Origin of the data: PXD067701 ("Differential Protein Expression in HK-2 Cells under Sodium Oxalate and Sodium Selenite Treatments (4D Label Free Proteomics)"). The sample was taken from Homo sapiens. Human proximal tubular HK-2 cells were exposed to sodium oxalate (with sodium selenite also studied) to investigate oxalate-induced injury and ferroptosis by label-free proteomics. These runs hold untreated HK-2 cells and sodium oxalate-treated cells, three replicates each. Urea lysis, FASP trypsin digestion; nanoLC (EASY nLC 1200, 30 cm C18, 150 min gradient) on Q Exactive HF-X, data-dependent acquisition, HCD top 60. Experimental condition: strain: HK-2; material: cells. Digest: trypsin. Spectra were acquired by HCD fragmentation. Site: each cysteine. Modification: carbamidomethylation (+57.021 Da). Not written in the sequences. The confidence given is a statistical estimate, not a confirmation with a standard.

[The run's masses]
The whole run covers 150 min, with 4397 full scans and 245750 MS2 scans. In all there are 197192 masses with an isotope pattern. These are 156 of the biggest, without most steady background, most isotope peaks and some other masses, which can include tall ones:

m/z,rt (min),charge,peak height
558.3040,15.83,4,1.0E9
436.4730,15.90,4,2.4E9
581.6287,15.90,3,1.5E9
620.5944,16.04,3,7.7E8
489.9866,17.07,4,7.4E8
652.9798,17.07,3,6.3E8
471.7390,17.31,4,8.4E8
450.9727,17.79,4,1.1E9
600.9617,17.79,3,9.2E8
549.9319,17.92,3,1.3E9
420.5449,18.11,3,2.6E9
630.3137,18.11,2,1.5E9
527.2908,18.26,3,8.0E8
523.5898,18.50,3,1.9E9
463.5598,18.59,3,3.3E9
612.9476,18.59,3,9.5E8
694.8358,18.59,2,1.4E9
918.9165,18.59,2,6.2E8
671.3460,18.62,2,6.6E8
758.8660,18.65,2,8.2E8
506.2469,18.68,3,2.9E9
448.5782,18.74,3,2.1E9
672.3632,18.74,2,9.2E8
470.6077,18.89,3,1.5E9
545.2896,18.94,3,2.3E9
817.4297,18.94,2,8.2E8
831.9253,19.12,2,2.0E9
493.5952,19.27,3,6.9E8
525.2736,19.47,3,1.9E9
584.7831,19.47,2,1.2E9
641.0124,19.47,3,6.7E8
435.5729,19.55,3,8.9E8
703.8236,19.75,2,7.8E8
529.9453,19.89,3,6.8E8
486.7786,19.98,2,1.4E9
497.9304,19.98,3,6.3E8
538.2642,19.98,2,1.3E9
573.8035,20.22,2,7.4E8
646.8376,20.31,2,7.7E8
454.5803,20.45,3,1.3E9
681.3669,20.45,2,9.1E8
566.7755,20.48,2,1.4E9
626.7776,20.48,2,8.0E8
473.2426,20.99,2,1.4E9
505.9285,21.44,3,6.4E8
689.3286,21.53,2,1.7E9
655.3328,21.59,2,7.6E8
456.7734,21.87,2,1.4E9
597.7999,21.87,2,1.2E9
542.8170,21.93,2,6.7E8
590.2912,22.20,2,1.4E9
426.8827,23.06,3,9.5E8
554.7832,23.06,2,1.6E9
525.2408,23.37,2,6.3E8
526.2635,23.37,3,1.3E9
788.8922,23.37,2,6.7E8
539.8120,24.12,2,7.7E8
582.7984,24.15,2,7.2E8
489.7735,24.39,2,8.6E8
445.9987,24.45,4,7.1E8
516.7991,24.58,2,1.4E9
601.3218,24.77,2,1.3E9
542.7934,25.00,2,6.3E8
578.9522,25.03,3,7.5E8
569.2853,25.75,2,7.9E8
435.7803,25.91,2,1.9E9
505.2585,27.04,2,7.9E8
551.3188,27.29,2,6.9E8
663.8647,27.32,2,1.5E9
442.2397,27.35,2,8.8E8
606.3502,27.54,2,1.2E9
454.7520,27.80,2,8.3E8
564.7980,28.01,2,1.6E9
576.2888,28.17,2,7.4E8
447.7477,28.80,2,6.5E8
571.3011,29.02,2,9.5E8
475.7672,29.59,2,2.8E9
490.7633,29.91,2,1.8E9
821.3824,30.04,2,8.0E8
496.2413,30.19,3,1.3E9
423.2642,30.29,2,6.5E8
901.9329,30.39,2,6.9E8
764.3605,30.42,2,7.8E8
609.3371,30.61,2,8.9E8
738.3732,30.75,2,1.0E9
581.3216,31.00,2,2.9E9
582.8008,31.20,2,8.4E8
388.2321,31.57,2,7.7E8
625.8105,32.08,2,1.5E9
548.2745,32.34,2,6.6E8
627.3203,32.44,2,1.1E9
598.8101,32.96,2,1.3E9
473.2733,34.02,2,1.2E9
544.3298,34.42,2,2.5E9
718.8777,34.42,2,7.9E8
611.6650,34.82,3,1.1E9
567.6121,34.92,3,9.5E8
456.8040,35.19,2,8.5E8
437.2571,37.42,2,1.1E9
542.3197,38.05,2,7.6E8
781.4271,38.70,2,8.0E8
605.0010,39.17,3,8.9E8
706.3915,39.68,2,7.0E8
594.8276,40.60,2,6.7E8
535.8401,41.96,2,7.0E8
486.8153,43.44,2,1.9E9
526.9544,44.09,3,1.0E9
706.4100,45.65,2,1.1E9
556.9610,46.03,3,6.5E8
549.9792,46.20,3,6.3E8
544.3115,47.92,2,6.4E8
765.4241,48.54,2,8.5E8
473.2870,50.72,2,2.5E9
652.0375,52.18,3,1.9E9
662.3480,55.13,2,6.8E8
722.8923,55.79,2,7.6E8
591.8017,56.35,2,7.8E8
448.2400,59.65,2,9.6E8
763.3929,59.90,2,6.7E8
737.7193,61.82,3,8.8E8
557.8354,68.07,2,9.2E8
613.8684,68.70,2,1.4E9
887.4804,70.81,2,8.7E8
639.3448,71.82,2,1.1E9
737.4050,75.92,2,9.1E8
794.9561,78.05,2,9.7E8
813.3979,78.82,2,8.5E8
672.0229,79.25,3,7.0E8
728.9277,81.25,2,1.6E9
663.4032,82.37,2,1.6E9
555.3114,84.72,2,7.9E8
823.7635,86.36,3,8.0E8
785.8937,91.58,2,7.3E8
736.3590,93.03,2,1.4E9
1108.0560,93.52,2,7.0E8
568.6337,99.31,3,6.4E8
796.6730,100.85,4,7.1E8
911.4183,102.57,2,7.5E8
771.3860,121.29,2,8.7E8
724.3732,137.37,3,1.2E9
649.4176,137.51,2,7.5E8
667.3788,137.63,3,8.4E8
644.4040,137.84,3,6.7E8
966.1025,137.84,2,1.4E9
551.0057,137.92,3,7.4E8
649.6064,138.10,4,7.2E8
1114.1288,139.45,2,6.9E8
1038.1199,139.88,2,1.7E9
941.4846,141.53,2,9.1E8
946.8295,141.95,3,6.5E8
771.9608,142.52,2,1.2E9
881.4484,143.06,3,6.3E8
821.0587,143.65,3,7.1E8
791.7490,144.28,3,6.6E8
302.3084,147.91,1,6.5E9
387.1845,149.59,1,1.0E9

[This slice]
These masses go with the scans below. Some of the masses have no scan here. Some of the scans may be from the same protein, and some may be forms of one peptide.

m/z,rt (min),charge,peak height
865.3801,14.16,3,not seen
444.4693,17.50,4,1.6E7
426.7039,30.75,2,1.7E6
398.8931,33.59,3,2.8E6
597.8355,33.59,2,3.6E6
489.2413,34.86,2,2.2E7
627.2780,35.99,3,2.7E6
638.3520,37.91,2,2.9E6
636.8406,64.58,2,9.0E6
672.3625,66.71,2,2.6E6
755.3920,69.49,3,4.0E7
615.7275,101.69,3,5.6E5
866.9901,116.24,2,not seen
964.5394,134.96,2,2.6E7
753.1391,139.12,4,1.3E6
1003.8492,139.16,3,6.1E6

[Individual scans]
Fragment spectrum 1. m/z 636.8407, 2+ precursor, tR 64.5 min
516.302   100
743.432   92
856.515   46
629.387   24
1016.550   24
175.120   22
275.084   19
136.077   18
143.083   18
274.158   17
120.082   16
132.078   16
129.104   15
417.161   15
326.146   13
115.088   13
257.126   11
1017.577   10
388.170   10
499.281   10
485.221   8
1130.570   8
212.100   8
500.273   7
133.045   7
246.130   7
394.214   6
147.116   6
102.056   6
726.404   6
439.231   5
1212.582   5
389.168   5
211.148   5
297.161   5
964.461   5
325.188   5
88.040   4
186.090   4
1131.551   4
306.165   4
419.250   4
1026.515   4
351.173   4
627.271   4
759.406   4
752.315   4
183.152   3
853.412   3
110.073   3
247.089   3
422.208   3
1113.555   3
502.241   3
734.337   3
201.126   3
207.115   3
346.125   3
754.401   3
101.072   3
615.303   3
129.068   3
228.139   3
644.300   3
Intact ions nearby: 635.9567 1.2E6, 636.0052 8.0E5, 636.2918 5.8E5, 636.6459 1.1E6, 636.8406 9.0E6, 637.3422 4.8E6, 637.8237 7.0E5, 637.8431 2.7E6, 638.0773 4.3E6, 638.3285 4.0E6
Assigned peaks: {"175.120": "y1 +R", "306.165": "y2 +M", "419.250": "y3 +L", "516.302": "y4 +P", "629.387": "y5 +I", "743.432": "y6 +N", "856.515": "y7 +I", "1016.550": "y8 +C", "143.083": "b2 +AA", "257.126": "b3 +N", "417.161": "b4 +C", "499.281": "y4-NH3", "726.404": "y6-NH3", "1113.555": "y9-NH3", "627.271": "b6-NH3", "115.088": "a2", "183.152": "int. IP-CO", "186.090": "int. AN", "211.148": "int. IP", "247.089": "int. NC-CO", "275.084": "int. NC", "346.125": "int. ANC", "388.170": "int. NCI", "133.045": "Imm-C(cam)"}
Potential peptides:
#1 AANCINIPLMR (confidence 99%)
From: Sideroflexin-1 (SFXN1, Q9H9B4) (or a close relative)

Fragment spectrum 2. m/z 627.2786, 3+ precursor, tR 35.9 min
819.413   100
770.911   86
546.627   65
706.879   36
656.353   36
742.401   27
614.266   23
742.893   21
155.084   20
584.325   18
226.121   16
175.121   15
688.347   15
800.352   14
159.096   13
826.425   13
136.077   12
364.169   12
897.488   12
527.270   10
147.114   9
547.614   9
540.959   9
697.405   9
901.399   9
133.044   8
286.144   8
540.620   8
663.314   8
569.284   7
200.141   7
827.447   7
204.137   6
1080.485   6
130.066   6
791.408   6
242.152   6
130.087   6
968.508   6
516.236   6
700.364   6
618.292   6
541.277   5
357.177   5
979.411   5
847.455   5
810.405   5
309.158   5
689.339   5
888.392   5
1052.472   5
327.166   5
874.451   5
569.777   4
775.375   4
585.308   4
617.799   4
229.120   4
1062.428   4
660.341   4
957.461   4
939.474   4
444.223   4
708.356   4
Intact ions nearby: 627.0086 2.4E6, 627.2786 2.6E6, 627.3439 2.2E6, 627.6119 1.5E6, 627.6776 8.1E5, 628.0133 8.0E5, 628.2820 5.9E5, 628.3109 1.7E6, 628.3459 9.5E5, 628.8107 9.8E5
Assigned peaks: {"147.114": "y1 +K", "204.137": "y2 +G", "364.169": "y3 +C", "614.266": "y5 +SY", "800.352": "y6 +W", "901.399": "y7 +T", "444.223": "b4", "541.277": "b5 +P", "688.347": "b6 +F", "979.411": "b8 +MC", "1080.485": "b9 +T", "130.087": "y1-NH3", "1052.472": "a9", "133.044": "Imm-C(cam)", "136.077": "Imm-Y", "159.096": "Imm-W"}
Potential peptides:
#1 TGERPFMCTWSYCGK (confidence 90%)
From: Transcription factor Sp1 (SP1, P08047)

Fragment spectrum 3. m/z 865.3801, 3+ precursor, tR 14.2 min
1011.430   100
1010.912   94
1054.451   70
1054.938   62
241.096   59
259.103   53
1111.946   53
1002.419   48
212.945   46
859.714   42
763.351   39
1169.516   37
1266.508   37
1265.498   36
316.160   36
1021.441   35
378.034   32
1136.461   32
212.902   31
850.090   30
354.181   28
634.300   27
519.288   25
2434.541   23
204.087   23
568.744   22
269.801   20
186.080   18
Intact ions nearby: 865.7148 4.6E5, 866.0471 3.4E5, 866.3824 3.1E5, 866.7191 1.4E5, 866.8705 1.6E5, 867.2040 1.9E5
Assigned peaks: {"634.300": "y5", "763.351": "y6 +E", "1021.441": "y8 +EE", "1136.461": "y9 +D", "568.744": "y9++", "1265.498": "y10 +E", "1010.912": "y17++", "1054.451": "y18++ +S", "1111.946": "y19++ +D", "259.103": "b3 +NGS", "1002.419": "y17-NH3++", "241.096": "b3-H2O", "354.181": "b4-H2O", "1266.508": "y10 isotope"}
Potential peptides:
#1 NGSLDSPGKQDTEEDEEEDEKDK (confidence 90%)
From: Nuclear migration protein nudC (NUDC, Q9Y266)

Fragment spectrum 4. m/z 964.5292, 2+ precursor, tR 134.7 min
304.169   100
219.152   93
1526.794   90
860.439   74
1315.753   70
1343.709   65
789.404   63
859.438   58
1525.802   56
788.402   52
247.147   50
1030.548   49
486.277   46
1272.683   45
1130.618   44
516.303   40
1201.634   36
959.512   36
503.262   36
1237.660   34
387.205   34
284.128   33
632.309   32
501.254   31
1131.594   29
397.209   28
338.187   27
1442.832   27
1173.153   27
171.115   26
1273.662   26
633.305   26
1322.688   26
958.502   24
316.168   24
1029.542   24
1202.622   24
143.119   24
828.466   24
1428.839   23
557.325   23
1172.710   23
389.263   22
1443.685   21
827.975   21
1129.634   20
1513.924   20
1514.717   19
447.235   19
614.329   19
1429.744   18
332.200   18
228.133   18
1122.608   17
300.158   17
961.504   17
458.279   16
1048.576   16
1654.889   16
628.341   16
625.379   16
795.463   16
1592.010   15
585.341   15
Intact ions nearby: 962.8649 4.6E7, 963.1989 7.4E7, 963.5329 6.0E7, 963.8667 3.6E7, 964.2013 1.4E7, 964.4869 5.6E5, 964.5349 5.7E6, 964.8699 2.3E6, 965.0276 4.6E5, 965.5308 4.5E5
Assigned peaks: {"516.303": "y4", "1201.634": "y10", "1343.709": "y12 +AA", "486.277": "b5", "458.279": "a5"}
Potential peptides:
#1 VPFAAVAAANCINIPLMR (confidence 60%)
#2 something else (confidence 40%)
From: Sideroflexin-1 (SFXN1, Q9H9B4) (or a close relative), if the peptide is right

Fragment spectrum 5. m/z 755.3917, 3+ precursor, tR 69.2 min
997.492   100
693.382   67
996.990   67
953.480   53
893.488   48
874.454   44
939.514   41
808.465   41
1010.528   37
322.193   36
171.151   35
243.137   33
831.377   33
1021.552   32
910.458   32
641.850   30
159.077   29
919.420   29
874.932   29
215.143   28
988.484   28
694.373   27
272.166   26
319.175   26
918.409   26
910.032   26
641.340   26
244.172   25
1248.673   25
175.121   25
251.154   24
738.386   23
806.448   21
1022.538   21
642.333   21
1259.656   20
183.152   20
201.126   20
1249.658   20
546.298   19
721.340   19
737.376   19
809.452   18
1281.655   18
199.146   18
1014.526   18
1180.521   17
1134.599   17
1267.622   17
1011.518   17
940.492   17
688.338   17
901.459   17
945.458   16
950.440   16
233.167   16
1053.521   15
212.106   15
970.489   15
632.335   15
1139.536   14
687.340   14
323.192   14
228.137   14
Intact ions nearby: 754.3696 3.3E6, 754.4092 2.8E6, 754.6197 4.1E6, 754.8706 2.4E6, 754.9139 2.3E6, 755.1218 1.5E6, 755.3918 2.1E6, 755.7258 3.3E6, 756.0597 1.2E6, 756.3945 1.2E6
Assigned peaks: none
Potential peptides: unknown

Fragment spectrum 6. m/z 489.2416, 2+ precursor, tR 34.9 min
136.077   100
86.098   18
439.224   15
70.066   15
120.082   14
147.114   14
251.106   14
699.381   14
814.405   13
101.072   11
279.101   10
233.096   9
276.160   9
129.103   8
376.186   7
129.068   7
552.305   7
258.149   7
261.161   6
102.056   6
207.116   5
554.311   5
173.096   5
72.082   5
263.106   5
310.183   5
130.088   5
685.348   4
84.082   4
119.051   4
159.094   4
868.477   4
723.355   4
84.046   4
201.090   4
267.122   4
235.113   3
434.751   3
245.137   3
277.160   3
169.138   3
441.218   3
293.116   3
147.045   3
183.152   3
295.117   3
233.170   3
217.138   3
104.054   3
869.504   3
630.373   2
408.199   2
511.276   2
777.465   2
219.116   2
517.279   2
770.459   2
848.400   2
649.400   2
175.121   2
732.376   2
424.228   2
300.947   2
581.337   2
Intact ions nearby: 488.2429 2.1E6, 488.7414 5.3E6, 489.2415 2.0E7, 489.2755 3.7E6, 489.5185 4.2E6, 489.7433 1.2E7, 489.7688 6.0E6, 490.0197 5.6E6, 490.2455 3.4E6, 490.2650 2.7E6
Assigned peaks: {"147.114": "y1 +K", "276.160": "y2 +E", "439.224": "y3 +Y", "552.305": "y4 +L", "699.381": "y5 +F", "814.405": "y6 +D", "279.101": "b2 +YD", "129.103": "y1-H2O", "130.088": "y1-NH3", "258.149": "y2-H2O", "251.106": "a2", "233.170": "int. FL-CO", "235.113": "int. DF-CO", "261.161": "int. FL", "263.106": "int. DF", "277.160": "int. LY", "293.116": "int. YE", "424.228": "int. FLY", "84.046": "Imm-E-H2O", "84.082": "Imm-K-NH3", "86.098": "Imm-L/I", "102.056": "Imm-E", "120.082": "Imm-F", "136.077": "Imm-Y"}
Potential peptides:
#1 YDFLYEK (confidence 99%)
From: Pyroglutamylated RF-amide peptide receptor (QRFPR, Q96P65)

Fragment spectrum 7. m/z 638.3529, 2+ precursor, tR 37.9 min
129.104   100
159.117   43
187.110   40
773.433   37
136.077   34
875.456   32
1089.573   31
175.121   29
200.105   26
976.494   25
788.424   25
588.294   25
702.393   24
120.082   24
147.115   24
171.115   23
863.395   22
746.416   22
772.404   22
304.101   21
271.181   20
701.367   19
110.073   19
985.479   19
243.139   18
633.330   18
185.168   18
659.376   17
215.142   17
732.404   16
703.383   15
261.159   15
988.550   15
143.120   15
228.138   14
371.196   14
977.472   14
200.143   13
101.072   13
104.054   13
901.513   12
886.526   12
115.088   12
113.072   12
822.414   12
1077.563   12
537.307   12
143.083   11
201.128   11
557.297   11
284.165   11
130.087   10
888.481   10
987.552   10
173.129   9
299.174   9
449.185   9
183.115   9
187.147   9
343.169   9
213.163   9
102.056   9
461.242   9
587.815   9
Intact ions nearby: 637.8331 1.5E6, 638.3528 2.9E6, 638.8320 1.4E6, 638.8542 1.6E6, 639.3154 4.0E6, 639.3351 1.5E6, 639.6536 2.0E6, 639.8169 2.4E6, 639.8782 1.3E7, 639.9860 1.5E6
Assigned peaks: {"147.115": "y1 +K", "659.376": "y6", "788.424": "y7 +E", "901.513": "y8 +L", "988.550": "y9 +S", "1089.573": "y10 +T", "187.110": "b2 +SV", "129.104": "y1-H2O", "130.087": "y1-NH3", "200.143": "y2-H2O", "201.128": "y2-NH3", "159.117": "a2", "101.072": "Imm-Q", "102.056": "Imm-E"}
Potential peptides:
#1 SVTSLEAELQAK (confidence 90%)
From: Sideroflexin-1 (SFXN1, Q9H9B4)

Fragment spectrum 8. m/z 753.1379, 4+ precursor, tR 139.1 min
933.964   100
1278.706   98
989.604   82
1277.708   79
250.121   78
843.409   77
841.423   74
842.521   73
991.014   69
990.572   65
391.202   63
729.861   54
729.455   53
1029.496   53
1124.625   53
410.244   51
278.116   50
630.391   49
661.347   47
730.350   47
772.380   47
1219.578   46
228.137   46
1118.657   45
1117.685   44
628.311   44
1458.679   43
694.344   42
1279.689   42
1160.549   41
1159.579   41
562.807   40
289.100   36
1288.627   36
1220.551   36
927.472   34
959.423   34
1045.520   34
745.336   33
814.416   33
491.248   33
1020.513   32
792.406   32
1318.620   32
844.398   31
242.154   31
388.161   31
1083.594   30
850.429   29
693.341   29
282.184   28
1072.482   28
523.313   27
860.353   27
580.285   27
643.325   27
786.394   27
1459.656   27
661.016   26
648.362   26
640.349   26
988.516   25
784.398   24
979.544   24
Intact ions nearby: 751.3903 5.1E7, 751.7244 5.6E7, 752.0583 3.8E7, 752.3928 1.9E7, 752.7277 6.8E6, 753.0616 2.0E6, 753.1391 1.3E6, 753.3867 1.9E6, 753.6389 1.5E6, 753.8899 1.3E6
Assigned peaks: {"491.248": "y4", "628.311": "y5 +H", "784.398": "y7 +GV", "841.423": "y8 +G", "1045.520": "y10 +GF", "1159.579": "y11 +N", "580.285": "y11++", "1288.627": "y12 +E", "694.344": "y13++ +V", "1458.679": "y14 +A", "729.861": "y14++", "786.394": "y15++ +I", "850.429": "y16++ +Q", "991.014": "y19++ +PAL", "661.016": "y19+++", "228.137": "b3 +AGV", "388.161": "b4 +C", "643.325": "b7 +AAL", "772.380": "b8 +E", "843.409": "b9 +A", "1029.496": "b10 +W", "933.964": "y18-NH3++", "282.184": "int. PAL", "410.244": "int. PALQ", "661.347": "y19+++ isotope"}
Potential peptides:
#1 AGVCAALEAWPALQIAVENGFGGVHSQEK (confidence 99%)
From: Pre-rRNA-processing protein TSR2 homolog (TSR2, Q969E8)
Likely also present: NICQFLVEIGLAK [z=2] - y6 630.391, y7 729.455, y9 989.604, y11 1277.708

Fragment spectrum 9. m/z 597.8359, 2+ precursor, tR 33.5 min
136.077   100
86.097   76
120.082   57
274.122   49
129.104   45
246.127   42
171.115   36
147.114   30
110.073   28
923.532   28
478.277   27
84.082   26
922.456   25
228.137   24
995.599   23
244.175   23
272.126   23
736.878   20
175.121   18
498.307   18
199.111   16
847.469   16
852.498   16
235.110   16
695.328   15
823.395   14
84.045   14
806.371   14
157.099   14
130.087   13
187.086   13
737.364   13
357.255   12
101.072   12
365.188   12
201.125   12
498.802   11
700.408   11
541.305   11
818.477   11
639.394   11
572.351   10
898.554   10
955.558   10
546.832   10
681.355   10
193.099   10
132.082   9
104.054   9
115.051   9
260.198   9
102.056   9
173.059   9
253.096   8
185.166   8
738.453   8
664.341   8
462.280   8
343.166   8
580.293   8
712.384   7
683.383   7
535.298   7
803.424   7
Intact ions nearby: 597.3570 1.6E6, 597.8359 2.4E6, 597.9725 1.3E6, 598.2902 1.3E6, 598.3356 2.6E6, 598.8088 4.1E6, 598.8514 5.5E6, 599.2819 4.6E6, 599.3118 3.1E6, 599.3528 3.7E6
Assigned peaks: {"147.114": "y1 +K", "260.198": "y2 +L", "639.394": "y5 +EHI", "738.453": "y6 +V", "852.498": "y7 +N", "923.532": "y8 +A", "462.280": "y8++", "173.059": "b2 +DG", "272.126": "b3 +V", "343.166": "b4 +A", "129.104": "y1-H2O", "130.087": "y1-NH3", "228.137": "int. GVA", "84.045": "Imm-E-H2O", "84.082": "Imm-K-NH3", "86.097": "Imm-L/I", "102.056": "Imm-E", "110.073": "Imm-H"}
Potential peptides:
#1 DGVANVEHILK (confidence 99%)
From: Cytosolic 5'-nucleotidase 3A (NT5C3A, Q9H0P0)

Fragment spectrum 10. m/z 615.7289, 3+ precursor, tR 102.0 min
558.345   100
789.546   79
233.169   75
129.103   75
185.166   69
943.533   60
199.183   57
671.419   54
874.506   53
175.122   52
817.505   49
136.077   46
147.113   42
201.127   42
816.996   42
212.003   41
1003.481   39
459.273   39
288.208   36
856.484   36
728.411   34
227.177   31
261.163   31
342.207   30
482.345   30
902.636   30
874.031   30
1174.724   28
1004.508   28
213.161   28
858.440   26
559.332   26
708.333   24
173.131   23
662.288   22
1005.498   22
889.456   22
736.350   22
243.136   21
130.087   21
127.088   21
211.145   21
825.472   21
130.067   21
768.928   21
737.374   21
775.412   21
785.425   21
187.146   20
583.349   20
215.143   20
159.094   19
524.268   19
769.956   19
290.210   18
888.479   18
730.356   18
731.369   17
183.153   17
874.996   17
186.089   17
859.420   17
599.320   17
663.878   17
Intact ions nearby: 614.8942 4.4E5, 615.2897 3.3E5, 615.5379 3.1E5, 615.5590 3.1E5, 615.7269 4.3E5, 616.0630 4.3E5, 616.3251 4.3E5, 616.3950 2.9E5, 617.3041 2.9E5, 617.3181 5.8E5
Assigned peaks: {"175.122": "y1 +R", "459.273": "y4 +NLG", "558.345": "y5 +V", "671.419": "y6 +I", "856.484": "y8 +GQ", "943.533": "y9 +S", "816.996": "y15++", "213.161": "b2 +LV", "482.345": "b4 +IR", "789.546": "b7 +PPI", "902.636": "b8 +I", "1174.724": "b11 +SGQ", "185.166": "a2", "817.505": "y15++ isotope"}
Potential peptides:
#1 LVIRPPIISGQIVNLGR (confidence 99%)
From: Dedicator of cytokinesis protein 6 (DOCK6, Q96HP0)

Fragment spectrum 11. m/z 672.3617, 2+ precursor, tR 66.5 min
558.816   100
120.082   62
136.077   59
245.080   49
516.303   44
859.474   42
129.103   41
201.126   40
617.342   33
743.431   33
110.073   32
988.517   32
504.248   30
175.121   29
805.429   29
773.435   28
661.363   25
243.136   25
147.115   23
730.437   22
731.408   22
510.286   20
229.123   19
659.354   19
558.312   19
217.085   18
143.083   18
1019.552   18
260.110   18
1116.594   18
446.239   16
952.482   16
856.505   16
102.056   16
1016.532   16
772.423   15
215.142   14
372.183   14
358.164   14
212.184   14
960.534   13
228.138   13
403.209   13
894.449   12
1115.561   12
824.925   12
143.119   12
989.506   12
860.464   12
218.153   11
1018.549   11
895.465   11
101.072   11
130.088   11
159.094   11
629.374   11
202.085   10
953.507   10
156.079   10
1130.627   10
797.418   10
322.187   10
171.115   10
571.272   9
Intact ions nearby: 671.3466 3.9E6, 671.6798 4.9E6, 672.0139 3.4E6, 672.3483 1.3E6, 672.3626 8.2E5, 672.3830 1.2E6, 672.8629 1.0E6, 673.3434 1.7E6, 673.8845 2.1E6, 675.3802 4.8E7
Compared with scan 1, the neutral mass is about 71.04 Da heavier. The peaks in common include scan 1's b2, y1, y4, y5, y6, y7 and y8.
Assigned peaks: {"175.121": "y1 +R", "516.303": "y4 +PLM", "629.374": "y5 +I", "743.431": "y6 +N", "856.505": "y7 +I", "1016.532": "y8 +C", "143.083": "b2 +AA"}
Potential peptides:
#1 AAANCINIPLMR (confidence 90%)
From: Sideroflexin-1 (SFXN1, Q9H9B4) (or a close relative)

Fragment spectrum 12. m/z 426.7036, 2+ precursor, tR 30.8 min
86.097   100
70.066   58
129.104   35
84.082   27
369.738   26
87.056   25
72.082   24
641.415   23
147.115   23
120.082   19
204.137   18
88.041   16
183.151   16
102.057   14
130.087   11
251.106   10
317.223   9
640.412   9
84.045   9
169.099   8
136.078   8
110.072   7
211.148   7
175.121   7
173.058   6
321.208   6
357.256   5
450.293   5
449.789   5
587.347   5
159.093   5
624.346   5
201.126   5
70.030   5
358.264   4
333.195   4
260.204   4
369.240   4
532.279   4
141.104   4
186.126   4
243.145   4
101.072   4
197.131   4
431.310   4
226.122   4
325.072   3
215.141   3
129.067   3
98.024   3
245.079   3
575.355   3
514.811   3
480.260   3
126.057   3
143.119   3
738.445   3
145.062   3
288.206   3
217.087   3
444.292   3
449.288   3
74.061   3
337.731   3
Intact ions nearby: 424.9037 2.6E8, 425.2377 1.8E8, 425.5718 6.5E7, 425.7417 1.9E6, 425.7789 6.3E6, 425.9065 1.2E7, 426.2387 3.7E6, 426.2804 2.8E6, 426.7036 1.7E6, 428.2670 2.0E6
Assigned peaks: {"147.115": "y1 +K", "333.195": "y2 +W", "480.260": "y3 +F", "173.058": "b2 +DG", "129.104": "y1-H2O", "130.087": "y1-NH3", "88.041": "a1", "145.062": "a2", "84.045": "Imm-E-H2O", "84.082": "Imm-K-NH3", "102.057": "Imm-E", "120.082": "Imm-F", "159.093": "Imm-W"}
Potential peptides:
#1 DGAEFWK (confidence 35%)
#2 something else (confidence 65%)
From: Chromodomain-helicase-DNA-binding protein 1 (CHD1, O14646), if the peptide is right

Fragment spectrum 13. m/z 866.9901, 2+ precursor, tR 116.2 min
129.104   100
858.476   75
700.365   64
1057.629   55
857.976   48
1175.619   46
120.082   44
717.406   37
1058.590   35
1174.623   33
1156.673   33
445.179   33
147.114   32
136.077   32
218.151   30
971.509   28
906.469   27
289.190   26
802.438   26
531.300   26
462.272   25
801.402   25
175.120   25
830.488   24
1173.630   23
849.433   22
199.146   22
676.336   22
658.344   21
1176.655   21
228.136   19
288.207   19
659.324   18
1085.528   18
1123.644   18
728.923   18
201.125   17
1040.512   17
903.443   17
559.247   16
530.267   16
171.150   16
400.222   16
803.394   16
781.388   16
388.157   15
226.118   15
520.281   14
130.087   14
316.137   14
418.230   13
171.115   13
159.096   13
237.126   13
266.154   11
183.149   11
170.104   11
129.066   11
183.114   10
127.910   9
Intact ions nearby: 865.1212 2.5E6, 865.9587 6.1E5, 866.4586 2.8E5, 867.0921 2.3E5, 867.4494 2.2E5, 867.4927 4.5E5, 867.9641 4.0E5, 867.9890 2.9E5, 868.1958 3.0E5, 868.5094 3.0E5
Assigned peaks: {"147.114": "y1 +K", "218.151": "y2 +A", "289.190": "y3 +A", "418.230": "y4 +E", "717.406": "y7 +SVL", "830.488": "y8 +L", "1057.629": "y10 +NL", "1156.673": "y11 +V", "728.923": "y14++ +GDK", "676.336": "b6", "903.443": "b8 +NL", "129.104": "y1-H2O", "130.087": "y1-NH3", "201.125": "y2-NH3", "400.222": "y4-H2O", "559.247": "b5-H2O", "857.976": "prec-H2O++", "858.476": "prec-NH3++", "120.082": "Imm-F"}
Potential peptides:
#1 EFGDKVNLLSVLEAAK (confidence 99%)
From: Peroxiredoxin-like 2A (PRXL2A, Q9BRX8)

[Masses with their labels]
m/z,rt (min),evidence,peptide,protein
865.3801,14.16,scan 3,NGSLDSPGKQDTEEDEEEDEKDK,NUDC
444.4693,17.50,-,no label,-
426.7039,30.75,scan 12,DGAEFWK (only a guess),"CHD1, if the peptide is right"
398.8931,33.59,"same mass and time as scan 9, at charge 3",DGVANVEHILK,NT5C3A
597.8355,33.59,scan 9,DGVANVEHILK,NT5C3A
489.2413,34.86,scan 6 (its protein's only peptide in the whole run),YDFLYEK,QRFPR (rests on one peptide)
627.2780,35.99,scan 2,TGERPFMCTWSYCGK,SP1
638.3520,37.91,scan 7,SVTSLEAELQAK,SFXN1
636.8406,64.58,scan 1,AANCINIPLMR,SFXN1 (or a close relative)
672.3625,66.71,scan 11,AAANCINIPLMR,SFXN1 (or a close relative)
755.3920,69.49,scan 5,no label,-
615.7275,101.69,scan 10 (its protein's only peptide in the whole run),LVIRPPIISGQIVNLGR,DOCK6 (rests on one peptide)
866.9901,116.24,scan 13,EFGDKVNLLSVLEAAK,PRXL2A
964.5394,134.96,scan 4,VPFAAVAAANCINIPLMR (uncertain),"SFXN1 (or a close relative), if the peptide is right"
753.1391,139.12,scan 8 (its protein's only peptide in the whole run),AGVCAALEAWPALQIAVENGFGGVHSQEK,TSR2 (rests on one peptide)
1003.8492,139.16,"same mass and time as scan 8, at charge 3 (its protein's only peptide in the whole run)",AGVCAALEAWPALQIAVENGFGGVHSQEK,TSR2 (rests on one peptide)

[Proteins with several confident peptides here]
- Scans 1, 7 and 11: 3 peptides of Sideroflexin-1 (SFXN1, Q9H9B4). These scans cover residues 186-197 and 294-305 of its 322 residues. 2 of the peptides could also come from a close relative. Scan 4 may belong here too.